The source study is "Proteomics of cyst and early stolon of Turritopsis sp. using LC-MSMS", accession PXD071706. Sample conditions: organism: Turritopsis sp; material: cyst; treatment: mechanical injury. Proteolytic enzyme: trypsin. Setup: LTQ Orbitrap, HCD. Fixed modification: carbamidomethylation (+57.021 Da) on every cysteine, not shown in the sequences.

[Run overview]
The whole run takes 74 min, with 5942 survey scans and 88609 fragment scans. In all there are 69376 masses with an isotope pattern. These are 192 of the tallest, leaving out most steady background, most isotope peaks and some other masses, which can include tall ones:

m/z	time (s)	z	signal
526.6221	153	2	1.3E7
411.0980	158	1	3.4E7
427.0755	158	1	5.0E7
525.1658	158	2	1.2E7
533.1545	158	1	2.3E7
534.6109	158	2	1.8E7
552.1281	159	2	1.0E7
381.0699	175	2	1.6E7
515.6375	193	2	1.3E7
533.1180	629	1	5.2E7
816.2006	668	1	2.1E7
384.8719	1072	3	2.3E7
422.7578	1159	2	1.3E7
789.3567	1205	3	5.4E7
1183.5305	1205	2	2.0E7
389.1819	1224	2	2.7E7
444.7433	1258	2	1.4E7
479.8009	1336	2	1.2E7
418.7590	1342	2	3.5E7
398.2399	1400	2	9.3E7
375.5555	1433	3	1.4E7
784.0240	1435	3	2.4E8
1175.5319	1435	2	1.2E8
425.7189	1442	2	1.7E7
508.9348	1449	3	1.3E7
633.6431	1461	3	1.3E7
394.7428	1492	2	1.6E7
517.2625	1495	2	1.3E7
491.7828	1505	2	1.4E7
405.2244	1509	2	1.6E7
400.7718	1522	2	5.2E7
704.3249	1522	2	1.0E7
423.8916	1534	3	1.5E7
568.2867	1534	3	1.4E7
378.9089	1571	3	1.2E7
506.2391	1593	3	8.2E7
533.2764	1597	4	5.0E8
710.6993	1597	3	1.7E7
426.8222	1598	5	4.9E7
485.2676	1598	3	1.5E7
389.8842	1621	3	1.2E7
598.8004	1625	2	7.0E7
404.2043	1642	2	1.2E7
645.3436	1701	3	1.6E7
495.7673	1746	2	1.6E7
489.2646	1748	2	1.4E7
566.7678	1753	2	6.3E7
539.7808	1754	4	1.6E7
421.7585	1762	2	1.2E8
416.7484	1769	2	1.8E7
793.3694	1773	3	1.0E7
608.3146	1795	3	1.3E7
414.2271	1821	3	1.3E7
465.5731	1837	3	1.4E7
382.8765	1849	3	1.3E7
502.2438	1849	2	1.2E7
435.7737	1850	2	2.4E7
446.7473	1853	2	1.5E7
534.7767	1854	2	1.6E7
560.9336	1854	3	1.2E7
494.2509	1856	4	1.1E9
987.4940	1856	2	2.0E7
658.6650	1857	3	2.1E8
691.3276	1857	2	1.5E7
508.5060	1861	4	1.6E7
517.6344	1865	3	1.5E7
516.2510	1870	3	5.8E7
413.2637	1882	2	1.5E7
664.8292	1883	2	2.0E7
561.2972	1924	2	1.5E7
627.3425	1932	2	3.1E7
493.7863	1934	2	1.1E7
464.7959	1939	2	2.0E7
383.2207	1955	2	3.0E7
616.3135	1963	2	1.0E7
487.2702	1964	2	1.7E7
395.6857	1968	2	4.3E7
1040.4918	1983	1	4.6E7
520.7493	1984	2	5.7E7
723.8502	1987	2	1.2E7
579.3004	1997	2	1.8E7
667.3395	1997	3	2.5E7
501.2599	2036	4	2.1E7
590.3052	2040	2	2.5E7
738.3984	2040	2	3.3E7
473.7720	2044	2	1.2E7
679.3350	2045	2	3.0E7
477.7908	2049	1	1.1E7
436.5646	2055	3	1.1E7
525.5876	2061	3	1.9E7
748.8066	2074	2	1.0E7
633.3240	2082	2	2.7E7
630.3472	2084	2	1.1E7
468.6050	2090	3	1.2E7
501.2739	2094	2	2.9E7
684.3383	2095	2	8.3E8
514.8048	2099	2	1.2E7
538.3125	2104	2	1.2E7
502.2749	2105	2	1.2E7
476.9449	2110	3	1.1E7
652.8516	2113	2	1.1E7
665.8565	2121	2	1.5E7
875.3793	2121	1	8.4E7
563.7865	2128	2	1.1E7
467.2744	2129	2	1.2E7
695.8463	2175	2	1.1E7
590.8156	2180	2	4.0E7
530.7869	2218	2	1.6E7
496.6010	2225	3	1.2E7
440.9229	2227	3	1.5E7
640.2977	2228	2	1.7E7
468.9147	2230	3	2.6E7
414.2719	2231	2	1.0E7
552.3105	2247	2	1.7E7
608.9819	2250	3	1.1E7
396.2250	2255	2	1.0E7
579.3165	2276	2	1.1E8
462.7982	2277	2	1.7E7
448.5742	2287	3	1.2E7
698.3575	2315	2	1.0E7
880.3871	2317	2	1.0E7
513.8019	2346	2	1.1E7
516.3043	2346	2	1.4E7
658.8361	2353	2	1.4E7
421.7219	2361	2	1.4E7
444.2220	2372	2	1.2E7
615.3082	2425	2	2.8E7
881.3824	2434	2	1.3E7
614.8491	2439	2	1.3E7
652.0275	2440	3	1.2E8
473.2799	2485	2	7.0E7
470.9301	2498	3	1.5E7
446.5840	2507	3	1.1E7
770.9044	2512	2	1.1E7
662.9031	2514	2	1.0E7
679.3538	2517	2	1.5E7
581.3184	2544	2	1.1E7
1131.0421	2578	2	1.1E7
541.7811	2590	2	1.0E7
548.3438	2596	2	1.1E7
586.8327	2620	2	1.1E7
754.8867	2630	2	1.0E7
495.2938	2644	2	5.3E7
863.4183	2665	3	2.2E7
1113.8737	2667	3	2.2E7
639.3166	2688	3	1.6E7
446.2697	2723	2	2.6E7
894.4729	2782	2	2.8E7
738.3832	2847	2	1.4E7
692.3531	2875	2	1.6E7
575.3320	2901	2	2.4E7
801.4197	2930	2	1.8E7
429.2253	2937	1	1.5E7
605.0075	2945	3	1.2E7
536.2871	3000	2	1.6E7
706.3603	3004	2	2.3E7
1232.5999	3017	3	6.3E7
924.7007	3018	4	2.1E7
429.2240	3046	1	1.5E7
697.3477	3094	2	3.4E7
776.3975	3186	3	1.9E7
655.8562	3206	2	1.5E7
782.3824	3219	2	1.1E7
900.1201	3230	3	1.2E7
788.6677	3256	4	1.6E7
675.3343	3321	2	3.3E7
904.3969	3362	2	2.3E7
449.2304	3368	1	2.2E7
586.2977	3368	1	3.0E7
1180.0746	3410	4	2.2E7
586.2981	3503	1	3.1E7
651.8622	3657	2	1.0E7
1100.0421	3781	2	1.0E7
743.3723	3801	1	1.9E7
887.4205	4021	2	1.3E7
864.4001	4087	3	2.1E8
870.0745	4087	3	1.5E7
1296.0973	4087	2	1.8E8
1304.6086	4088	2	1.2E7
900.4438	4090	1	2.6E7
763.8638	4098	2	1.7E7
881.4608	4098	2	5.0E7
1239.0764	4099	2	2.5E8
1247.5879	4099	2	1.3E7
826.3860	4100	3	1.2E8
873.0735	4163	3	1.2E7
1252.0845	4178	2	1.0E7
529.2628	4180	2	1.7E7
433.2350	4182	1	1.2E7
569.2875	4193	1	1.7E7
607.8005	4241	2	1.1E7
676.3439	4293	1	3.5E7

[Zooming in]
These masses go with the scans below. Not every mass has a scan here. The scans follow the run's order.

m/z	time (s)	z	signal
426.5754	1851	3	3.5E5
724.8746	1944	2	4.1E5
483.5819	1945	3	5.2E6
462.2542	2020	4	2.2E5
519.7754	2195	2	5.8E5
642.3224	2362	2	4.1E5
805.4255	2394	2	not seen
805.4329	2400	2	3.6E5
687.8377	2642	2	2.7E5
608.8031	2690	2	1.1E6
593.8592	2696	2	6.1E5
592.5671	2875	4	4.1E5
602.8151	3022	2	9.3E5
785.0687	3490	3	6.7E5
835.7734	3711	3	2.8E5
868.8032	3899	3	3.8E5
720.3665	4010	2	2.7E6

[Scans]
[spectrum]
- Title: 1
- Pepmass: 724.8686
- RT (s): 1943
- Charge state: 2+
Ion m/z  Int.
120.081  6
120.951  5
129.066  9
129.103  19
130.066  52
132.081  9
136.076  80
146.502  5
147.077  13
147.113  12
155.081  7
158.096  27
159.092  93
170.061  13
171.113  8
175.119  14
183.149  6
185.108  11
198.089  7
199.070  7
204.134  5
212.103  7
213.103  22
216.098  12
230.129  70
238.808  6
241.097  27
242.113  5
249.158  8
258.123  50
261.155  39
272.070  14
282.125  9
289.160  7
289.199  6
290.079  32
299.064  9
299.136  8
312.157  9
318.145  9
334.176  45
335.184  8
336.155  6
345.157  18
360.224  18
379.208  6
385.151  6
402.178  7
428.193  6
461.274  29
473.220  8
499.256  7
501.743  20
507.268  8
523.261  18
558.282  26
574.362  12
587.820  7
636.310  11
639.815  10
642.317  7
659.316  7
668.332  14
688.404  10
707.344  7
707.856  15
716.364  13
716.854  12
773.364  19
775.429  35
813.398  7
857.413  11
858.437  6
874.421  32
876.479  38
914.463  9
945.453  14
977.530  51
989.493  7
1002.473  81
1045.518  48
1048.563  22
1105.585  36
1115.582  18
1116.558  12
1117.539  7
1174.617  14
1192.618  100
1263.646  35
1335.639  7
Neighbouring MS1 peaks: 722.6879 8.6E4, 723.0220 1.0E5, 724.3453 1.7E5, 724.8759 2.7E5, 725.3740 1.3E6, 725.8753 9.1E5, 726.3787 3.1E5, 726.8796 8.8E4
Ranked matches:
1. LGYIGATHEQFGR (almost certain, 99%)
Ion assignments: 175.119: y1, 379.208: y3, 507.268: y4, 636.310: y5, 773.364: y6, 874.421: y7, 945.453: y8, 1002.473: y9, 501.743: y9^2+, 558.282: y10^2+, 639.815: y11^2+, 1335.639: y12, 668.332: y12^2+, 171.113: b2, 334.176: b3, 659.316: y12-H2O^2+, 120.081: immonium F, 136.076: immonium Y

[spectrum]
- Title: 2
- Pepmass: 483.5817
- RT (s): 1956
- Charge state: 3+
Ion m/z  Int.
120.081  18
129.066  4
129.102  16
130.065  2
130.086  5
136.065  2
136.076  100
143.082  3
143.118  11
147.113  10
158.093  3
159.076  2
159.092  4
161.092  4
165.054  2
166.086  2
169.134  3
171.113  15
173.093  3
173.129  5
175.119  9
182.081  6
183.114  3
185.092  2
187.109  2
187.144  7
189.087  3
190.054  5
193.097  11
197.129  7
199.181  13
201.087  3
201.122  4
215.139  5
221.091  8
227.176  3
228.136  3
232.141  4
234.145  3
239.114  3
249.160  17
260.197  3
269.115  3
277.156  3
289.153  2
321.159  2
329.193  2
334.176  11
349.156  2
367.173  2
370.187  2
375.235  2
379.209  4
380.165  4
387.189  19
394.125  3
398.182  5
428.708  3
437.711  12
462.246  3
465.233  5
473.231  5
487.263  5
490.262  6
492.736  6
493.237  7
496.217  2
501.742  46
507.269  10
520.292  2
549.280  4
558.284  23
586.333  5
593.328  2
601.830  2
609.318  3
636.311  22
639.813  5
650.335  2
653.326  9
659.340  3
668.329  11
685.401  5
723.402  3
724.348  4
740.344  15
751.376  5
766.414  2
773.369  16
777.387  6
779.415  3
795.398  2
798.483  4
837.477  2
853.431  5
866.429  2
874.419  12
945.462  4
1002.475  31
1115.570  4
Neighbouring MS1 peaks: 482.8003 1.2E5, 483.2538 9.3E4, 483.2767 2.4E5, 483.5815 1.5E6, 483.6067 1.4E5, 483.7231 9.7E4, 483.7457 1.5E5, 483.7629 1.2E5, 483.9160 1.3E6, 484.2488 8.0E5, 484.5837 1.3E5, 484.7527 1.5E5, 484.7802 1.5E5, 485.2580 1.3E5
Same neutral mass as scan 1, in a different charge state and at about the same time. Recurring here: scan 1's y6, y7, y8, y9, y9^2+, y10^2+, y11^2+ and y12^2+.
Ranked matches:
1. LGYIGATHEQFGR (almost certain, 99%)
Ion assignments: 175.119: y1, 232.141: y2, 379.209: y3, 507.269: y4, 636.311: y5, 773.369: y6, 387.189: y6^2+, 874.419: y7, 437.711: y7^2+, 945.462: y8, 473.231: y8^2+, 1002.475: y9, 501.742: y9^2+, 1115.570: y10, 558.284: y10^2+, 639.813: y11^2+, 668.329: y12^2+, 171.113: b2, 334.176: b3, 158.093: y1-NH3, 428.708: y7-H2O^2+, 492.736: y9-H2O^2+, 549.280: y10-H2O^2+, 143.118: a2, 129.066: int GA, 173.093: int AT, 193.097: int GY-CO, 221.091: int GY, 239.114: int TH, 249.160: int YI-CO, 277.156: int YI, 367.173: int GATH, 496.217: int THEQ, 120.081: immonium F, 136.076: immonium Y, 493.237: y9-H2O^2+ M+1

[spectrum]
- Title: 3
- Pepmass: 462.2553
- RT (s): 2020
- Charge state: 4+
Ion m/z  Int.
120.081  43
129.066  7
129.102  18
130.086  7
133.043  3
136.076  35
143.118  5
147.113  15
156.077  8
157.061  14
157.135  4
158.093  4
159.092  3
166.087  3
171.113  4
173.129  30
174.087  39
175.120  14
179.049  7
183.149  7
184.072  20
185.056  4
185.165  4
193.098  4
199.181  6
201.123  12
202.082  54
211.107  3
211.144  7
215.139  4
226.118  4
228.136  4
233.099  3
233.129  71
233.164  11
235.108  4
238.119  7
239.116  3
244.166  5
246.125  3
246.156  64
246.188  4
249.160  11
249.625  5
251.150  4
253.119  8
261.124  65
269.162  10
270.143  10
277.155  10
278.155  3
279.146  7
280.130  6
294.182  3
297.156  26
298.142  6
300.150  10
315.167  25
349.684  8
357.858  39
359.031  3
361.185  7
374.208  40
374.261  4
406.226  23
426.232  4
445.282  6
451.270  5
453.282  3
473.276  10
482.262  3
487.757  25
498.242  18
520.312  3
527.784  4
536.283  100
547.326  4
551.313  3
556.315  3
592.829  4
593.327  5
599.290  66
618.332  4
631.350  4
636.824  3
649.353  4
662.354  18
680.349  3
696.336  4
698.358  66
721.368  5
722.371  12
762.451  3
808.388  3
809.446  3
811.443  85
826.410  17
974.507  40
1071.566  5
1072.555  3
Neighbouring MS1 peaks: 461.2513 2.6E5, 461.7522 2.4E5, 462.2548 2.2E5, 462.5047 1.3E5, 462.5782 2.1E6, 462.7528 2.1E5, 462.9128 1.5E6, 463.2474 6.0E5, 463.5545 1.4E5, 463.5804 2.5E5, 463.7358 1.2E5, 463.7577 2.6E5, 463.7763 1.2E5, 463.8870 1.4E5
Ranked matches: no reliable match

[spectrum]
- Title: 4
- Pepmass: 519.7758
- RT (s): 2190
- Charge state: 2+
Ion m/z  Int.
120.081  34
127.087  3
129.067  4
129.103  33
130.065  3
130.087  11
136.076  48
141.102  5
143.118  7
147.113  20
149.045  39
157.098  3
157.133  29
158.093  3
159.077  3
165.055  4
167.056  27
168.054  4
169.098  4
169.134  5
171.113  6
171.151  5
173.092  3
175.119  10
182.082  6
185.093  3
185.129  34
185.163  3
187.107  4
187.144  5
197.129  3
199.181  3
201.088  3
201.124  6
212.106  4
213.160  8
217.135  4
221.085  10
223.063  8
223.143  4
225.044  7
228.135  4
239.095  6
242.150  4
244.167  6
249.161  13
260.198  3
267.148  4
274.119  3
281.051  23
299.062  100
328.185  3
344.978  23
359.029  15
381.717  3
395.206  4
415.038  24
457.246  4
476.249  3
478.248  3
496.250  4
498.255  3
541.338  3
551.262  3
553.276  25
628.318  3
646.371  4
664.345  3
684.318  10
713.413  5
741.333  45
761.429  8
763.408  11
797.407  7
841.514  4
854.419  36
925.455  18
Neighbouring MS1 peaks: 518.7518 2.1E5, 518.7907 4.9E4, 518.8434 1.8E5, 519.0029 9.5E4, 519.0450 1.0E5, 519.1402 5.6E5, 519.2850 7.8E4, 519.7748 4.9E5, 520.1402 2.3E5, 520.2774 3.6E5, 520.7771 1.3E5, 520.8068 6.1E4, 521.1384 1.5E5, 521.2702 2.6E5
Ranked matches:
1. IALGMGTYGR (almost certain, 99%)
Ion assignments: 175.119: y1, 395.206: y3, 496.250: y4, 553.276: y5, 684.318: y6, 741.333: y7, 854.419: y8, 925.455: y9, 185.129: b2, 158.093: y1-NH3, 478.248: y4-H2O, 157.133: a2, 242.150: int ALG, 136.076: immonium Y

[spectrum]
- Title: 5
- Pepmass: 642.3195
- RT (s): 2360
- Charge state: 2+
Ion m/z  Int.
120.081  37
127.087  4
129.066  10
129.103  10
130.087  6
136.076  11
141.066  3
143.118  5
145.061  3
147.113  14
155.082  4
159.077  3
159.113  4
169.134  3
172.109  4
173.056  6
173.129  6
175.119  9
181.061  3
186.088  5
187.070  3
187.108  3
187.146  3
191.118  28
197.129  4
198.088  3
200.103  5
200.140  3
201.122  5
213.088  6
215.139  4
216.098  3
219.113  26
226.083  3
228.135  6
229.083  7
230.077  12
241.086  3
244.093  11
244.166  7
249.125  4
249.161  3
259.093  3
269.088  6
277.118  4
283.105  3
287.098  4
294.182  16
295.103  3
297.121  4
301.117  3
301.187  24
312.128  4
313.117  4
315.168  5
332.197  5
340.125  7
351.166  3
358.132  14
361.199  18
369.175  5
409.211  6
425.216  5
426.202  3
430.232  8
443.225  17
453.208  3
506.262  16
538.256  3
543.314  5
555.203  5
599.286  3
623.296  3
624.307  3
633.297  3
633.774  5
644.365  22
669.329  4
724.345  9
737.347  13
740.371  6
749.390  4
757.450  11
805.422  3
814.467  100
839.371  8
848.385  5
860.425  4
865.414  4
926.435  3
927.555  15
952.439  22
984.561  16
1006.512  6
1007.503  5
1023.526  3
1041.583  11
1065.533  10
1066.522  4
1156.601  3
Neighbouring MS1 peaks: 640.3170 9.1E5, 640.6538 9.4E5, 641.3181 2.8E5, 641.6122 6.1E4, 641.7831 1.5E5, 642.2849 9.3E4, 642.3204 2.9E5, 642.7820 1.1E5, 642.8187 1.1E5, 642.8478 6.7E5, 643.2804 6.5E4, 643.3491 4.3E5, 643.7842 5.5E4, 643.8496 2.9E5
Ranked matches:
1. AFLSQAQEDFK (almost certain, 99%)
Ion assignments: 147.113: y1, 294.182: y2, 409.211: y3, 538.256: y4, 737.347: y6, 369.175: y6^2+, 865.414: y7, 952.439: y8, 1065.533: y9, 219.113: b2, 332.197: b3, 129.103: y1-H2O, 130.087: y1-NH3, 848.385: y7-NH3, 191.118: a2, 120.081: immonium F

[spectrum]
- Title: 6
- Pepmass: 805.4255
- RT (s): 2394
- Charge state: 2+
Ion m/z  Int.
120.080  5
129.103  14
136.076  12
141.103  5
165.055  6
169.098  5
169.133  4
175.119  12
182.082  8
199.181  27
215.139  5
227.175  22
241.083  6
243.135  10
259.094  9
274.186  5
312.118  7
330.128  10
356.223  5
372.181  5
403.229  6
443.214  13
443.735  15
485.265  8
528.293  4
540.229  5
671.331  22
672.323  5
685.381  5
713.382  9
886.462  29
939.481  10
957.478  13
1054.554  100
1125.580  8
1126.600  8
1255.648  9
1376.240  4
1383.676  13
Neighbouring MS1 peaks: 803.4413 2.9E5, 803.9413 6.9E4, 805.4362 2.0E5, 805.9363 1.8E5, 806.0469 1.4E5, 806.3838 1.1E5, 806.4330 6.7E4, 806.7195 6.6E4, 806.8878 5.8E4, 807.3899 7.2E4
Ranked matches:
1. IIEEAPAPGLTDEVR (almost certain, 99%)
Ion assignments: 175.119: y1, 274.186: y2, 403.229: y3, 886.462: y8, 443.735: y8^2+, 1054.554: y10, 1125.580: y11, 1383.676: y13, 227.175: b2, 356.223: b3, 485.265: b4, 939.481: y9-H2O, 199.181: a2, 141.103: int AP-CO, 169.098: int AP, 215.139: int LT, 241.083: int EE-H2O, 243.135: int IE, 259.094: int EE, 312.118: int EEA-H2O, 330.128: int EEA, 443.214: int IEEA

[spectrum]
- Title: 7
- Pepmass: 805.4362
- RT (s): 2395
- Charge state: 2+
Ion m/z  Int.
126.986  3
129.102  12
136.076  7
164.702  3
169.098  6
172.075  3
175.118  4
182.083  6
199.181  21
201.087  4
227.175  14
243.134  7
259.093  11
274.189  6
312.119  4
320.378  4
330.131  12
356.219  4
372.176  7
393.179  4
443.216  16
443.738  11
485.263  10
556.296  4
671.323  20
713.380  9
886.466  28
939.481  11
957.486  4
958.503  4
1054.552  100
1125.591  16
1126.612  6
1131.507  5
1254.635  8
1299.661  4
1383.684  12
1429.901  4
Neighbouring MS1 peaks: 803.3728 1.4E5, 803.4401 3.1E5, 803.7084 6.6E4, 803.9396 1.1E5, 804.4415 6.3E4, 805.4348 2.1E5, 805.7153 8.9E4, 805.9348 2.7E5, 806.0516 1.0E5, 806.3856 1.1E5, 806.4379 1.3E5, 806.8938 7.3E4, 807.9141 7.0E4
Same precursor as scan 6 and at about the same time. Shared peaks include that scan's b4, y1, y2, y8, y8^2+, y10, y11 and y13.
Ranked matches:
1. IIEEAPAPGLTDEVR (highly likely, 90%)
Ion assignments: 175.118: y1, 274.189: y2, 886.466: y8, 443.738: y8^2+, 957.486: y9, 1054.552: y10, 1125.591: y11, 1254.635: y12, 1383.684: y13, 227.175: b2, 356.219: b3, 485.263: b4, 556.296: b5, 939.481: y9-H2O, 199.181: a2, 169.098: int AP, 201.087: int EA, 243.134: int IE, 259.093: int EE, 312.119: int EEA-H2O, 330.131: int EEA, 372.176: int IEE, 443.216: int IEEA

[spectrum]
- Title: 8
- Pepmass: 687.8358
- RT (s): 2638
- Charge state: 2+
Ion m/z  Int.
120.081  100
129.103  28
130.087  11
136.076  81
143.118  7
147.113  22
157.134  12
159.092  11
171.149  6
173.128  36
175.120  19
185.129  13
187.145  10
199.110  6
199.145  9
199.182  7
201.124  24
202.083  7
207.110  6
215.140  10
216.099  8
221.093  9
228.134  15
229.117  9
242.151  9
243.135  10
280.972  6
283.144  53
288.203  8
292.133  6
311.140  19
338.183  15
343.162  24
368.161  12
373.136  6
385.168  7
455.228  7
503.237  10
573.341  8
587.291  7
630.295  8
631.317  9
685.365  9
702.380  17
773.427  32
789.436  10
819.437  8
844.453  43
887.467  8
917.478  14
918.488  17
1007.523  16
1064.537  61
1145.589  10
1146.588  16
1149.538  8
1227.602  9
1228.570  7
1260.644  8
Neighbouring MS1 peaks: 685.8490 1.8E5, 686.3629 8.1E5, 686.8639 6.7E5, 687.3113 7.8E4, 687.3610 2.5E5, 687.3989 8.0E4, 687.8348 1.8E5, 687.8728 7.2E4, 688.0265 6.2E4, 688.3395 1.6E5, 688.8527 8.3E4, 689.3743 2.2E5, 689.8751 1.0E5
Ranked matches:
1. FYGYAAEEVGLR (almost certain, 99%)
Ion assignments: 175.120: y1, 288.203: y2, 573.341: y5, 702.380: y6, 773.427: y7, 844.453: y8, 1007.523: y9, 1064.537: y10, 1227.602: y11, 311.140: b2, 368.161: b3, 283.144: a2, 201.124: int EV-CO, 221.093: int YG, 229.117: int EV, 120.081: immonium F, 136.076: immonium Y

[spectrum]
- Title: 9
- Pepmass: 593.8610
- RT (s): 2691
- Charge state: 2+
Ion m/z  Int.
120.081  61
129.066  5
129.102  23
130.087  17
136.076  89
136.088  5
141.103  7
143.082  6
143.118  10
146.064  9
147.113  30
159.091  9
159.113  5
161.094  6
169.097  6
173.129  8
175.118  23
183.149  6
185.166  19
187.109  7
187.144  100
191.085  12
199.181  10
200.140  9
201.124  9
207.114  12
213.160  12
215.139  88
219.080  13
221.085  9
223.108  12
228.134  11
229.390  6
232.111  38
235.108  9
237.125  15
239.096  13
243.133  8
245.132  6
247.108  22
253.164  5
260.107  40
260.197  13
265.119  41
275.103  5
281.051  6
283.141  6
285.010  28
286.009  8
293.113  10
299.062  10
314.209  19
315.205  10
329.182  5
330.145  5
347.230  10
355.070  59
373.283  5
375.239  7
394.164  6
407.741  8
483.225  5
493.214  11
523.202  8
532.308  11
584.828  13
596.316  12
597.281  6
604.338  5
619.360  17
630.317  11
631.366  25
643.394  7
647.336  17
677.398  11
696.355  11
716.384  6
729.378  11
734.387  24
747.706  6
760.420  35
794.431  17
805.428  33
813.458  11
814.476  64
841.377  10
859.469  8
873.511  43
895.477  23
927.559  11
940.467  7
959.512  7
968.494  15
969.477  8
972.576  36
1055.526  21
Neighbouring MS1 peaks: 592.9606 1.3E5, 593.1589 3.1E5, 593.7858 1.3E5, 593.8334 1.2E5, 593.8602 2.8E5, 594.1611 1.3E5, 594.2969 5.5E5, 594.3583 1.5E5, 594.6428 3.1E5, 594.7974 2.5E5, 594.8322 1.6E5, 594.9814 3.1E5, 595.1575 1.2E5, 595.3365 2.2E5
Ranked matches:
1. TLVLLDNASIK (almost certain, 99%)
Ion assignments: 147.113: y1, 260.197: y2, 347.230: y3, 532.308: y5, 647.336: y6, 760.420: y7, 873.511: y8, 972.576: y9, 215.139: b2, 314.209: b3, 129.102: y1-H2O, 130.087: y1-NH3, 630.317: y6-NH3, 187.144: a2

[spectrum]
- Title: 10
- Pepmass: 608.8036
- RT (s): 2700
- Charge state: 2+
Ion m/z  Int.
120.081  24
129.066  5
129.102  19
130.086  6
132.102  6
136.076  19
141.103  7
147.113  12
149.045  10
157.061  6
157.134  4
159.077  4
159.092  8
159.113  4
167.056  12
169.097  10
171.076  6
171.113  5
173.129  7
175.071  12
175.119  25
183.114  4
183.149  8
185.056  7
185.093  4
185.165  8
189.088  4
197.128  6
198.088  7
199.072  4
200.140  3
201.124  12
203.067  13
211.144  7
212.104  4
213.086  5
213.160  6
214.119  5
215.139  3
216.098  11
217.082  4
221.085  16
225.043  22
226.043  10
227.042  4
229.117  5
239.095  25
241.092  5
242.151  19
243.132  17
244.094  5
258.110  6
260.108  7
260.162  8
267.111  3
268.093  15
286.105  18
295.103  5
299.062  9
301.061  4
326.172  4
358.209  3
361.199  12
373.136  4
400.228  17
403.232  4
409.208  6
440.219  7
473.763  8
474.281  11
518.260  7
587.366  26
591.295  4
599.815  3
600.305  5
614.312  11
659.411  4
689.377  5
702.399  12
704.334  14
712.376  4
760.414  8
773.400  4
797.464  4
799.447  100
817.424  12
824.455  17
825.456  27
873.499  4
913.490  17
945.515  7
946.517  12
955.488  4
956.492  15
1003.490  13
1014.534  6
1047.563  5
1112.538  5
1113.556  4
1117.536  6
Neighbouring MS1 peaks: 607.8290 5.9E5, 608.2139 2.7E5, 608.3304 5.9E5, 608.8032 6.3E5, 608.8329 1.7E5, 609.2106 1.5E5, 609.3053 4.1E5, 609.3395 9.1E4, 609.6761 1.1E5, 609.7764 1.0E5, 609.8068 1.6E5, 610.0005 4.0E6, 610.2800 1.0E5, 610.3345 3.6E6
Ranked matches:
1. VNGELWDLDR (highly likely, 90%)
Ion assignments: 175.119: y1, 403.232: y3, 518.260: y4, 704.334: y5, 817.424: y6, 1003.490: y8, 1117.536: y9, 214.119: b2, 159.092: immonium W

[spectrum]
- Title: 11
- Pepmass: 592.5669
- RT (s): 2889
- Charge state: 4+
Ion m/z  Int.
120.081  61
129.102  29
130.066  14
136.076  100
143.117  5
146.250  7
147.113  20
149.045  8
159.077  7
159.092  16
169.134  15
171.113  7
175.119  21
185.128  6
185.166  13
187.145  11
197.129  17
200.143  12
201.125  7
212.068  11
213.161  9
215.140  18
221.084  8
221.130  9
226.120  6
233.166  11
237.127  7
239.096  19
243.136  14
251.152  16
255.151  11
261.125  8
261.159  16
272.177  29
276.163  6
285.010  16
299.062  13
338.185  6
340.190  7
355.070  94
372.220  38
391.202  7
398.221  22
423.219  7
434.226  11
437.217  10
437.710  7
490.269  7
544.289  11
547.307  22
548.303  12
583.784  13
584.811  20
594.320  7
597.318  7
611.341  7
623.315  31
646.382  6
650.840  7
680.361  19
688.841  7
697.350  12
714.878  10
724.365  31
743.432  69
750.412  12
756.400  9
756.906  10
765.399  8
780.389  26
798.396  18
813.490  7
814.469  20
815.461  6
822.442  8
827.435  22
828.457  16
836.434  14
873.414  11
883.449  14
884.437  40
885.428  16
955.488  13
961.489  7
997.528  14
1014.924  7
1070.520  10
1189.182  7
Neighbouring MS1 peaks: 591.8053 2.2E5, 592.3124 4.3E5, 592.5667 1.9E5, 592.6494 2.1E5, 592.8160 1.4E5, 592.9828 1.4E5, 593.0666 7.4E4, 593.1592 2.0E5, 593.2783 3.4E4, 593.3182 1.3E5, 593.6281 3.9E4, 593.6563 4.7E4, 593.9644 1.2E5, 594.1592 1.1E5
Ranked matches:
1. VLHEAEGHIVTLETLTGEVYR isolated at M+1 (almost certain, 99%)
Ion assignments: 175.119: y1, 338.185: y2, 623.315: y5, 724.365: y6, 544.289: y14^3+, 756.400: y20^3+, 213.161: b2, 873.414: b8, 437.217: b8^2+, 714.878: b13^2+, 765.399: b14^2+, 548.303: b15^3+, 584.811: b11-H2O^2+, 185.166: a2, 136.076: immonium Y

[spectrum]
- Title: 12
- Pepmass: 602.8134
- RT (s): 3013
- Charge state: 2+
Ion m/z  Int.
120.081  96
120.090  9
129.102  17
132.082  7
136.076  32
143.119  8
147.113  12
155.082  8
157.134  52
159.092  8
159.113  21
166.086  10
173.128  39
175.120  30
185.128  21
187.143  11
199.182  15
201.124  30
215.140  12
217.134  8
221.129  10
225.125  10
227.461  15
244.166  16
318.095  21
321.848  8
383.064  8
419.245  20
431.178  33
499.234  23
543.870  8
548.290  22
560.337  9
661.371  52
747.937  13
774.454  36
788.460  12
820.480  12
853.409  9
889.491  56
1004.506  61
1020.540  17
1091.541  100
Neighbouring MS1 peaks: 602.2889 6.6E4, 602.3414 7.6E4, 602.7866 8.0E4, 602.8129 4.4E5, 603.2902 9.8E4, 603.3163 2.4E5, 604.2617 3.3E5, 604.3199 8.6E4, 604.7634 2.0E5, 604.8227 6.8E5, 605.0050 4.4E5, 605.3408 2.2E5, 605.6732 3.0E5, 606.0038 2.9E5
Ranked matches:
1. ISDDIIEIMR (almost certain, 99%)
Ion assignments: 175.120: y1, 419.245: y3, 548.290: y4, 661.371: y5, 774.454: y6, 889.491: y7, 1004.506: y8, 1091.541: y9, 201.124: b2, 431.178: b4, 173.128: a2, 318.095: int SDD

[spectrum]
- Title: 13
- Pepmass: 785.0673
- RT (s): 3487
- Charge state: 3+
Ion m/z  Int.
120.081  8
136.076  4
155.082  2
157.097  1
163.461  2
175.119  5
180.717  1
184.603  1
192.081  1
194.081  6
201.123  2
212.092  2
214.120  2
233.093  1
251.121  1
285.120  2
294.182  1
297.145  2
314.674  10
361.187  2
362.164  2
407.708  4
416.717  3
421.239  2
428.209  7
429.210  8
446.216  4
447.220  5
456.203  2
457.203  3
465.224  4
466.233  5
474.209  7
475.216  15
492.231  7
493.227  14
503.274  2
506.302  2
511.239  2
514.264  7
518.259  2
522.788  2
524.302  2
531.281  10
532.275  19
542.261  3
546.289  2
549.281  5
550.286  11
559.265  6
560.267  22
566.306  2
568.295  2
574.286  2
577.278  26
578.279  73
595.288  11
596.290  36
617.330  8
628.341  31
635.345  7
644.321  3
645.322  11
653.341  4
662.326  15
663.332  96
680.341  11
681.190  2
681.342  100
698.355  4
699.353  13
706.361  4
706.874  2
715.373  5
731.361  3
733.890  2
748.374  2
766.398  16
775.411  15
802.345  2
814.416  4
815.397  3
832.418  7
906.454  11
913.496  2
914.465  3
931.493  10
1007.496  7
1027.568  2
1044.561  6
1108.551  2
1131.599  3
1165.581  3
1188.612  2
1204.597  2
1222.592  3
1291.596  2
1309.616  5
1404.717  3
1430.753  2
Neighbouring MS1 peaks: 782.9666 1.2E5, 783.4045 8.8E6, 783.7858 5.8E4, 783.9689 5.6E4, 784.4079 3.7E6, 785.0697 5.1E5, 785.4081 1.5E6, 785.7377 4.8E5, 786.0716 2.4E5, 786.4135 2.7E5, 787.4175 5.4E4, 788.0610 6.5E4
Ranked matches:
1. [Delta:H(2)C(2)]-KDLYANTVLSGGTTMFPGIADR (about even, 45%)
Ion assignments: 175.119: y1, 361.187: y3, 531.281: y5, 628.341: y6, 314.674: y6^2+, 775.411: y7, 906.454: y8, 1007.496: y9, 1108.551: y10, 1165.581: y11, 1222.592: y12, 1309.616: y13, 546.289: b4, 617.330: b5, 731.361: b6, 832.418: b7, 416.717: b7^2+, 931.493: b8, 1044.561: b9, 522.788: b9^2+, 1131.599: b10, 566.306: b10^2+, 1188.612: b11, 514.264: y5-NH3, 574.286: y11-H2O^2+, 1204.597: y12-H2O, 1291.596: y13-H2O, 1404.717: y14-H2O, 814.416: b7-H2O, 815.397: b7-NH3, 407.708: b7-H2O^2+, 914.465: b8-NH3, 715.373: b14-H2O^2+, 120.081: immonium F, 136.076: immonium Y

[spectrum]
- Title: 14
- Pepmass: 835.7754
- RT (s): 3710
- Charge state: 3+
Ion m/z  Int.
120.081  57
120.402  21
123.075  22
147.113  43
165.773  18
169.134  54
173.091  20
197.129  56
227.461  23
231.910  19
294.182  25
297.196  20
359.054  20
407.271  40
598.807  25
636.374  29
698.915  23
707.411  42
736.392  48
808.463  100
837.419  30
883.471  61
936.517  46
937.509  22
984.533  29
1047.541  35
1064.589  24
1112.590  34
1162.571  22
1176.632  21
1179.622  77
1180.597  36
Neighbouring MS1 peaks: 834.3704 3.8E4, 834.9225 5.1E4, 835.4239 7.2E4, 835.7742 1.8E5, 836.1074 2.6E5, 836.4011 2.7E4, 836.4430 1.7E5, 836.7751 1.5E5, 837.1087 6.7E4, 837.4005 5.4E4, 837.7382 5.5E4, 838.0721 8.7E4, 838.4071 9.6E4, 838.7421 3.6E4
Ranked matches:
1. VPPSINQFTQTLDQQTATQLFK (almost certain, 99%)
Ion assignments: 147.113: y1, 407.271: y3, 636.374: y5, 707.411: y6, 808.463: y7, 936.517: y8, 1064.589: y9, 1179.622: y10, 197.129: b2, 294.182: b3, 736.392: b7, 883.471: b8, 984.533: b9, 1112.590: b10, 1047.541: y9-NH3, 1162.571: y10-NH3, 169.134: a2, 173.091: int TA, 120.081: immonium F

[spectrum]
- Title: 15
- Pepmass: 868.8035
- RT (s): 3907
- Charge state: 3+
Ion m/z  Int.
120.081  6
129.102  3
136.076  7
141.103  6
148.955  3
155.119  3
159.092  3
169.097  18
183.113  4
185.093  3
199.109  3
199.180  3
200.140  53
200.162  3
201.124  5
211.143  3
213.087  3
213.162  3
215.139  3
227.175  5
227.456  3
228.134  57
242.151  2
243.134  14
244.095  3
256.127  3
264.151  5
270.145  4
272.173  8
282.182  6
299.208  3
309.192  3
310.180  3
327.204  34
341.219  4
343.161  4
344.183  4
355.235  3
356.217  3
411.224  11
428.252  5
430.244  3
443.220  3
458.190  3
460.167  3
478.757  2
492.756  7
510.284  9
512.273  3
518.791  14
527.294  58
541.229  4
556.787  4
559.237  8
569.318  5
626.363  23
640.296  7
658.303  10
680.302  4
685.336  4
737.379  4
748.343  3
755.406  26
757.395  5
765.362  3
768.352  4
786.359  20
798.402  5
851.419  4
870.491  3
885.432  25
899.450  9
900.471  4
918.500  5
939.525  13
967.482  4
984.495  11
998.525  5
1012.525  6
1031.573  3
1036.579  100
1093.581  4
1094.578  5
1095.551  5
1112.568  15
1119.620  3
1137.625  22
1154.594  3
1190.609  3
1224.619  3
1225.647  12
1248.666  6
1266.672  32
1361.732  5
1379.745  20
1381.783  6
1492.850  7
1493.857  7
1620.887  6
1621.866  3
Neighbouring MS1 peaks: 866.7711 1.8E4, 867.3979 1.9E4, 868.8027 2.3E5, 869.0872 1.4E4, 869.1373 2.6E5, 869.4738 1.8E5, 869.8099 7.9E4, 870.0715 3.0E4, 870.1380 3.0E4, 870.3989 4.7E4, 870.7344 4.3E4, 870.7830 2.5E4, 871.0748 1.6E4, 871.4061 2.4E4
Ranked matches: unknown

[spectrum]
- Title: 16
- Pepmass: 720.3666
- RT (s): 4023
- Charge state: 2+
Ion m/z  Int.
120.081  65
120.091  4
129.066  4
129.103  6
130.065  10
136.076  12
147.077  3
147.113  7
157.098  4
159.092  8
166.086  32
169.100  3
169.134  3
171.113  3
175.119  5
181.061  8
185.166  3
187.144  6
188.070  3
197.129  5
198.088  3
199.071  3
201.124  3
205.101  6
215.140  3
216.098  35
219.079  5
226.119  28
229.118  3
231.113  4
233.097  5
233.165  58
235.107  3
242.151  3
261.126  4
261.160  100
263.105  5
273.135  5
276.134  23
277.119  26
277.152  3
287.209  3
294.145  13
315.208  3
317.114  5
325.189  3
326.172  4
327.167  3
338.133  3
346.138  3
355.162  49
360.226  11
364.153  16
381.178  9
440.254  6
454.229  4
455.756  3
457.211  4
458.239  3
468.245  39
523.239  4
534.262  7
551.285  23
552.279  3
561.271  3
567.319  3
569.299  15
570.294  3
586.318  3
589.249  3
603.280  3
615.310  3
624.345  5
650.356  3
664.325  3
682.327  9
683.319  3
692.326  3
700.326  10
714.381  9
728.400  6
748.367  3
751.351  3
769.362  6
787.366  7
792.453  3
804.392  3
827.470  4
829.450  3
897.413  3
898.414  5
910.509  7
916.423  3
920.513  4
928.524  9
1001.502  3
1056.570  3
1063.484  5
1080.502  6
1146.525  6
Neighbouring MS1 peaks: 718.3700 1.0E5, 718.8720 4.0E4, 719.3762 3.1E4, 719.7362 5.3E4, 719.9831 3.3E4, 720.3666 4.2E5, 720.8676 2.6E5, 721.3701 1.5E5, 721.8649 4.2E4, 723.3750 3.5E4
Ranked matches:
1. FLVPQELTMSQF (almost certain, 99%)
Ion assignments: 166.086: y1, 294.145: y2, 381.178: y3, 1080.502: y9, 261.160: b2, 360.226: b3, 714.381: b6, 827.470: b7, 928.524: b8, 276.134: y2-H2O, 277.119: y2-NH3, 364.153: y3-NH3, 1063.484: y9-NH3, 910.509: b8-H2O, 233.165: a2, 169.134: int VP-CO, 187.144: int LT-CO, 197.129: int VP, 198.088: int SQ-H2O, 205.101: int TM-CO, 215.140: int LT, 216.098: int SQ, 219.079: int MS, 226.119: int PQ, 233.097: int TM, 325.189: int VPQ, 355.162: int PQE, 454.229: int VPQE, 468.245: int PQEL, 120.081: immonium F

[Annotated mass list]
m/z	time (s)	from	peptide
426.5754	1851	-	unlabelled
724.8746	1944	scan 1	LGYIGATHEQFGR
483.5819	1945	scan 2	LGYIGATHEQFGR
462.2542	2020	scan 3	unlabelled
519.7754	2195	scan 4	IALGMGTYGR
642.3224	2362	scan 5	AFLSQAQEDFK
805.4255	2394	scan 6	IIEEAPAPGLTDEVR
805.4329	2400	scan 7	IIEEAPAPGLTDEVR
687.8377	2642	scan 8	FYGYAAEEVGLR
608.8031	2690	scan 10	VNGELWDLDR
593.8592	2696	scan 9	TLVLLDNASIK
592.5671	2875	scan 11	VLHEAEGHIVTLETLTGEVYR isolated at M+1
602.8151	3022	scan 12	ISDDIIEIMR
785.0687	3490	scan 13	[Delta:H(2)C(2)]-KDLYANTVLSGGTTMFPGIADR (only a guess)
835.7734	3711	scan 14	VPPSINQFTQTLDQQTATQLFK
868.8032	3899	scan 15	unlabelled
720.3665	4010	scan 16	FLVPQELTMSQF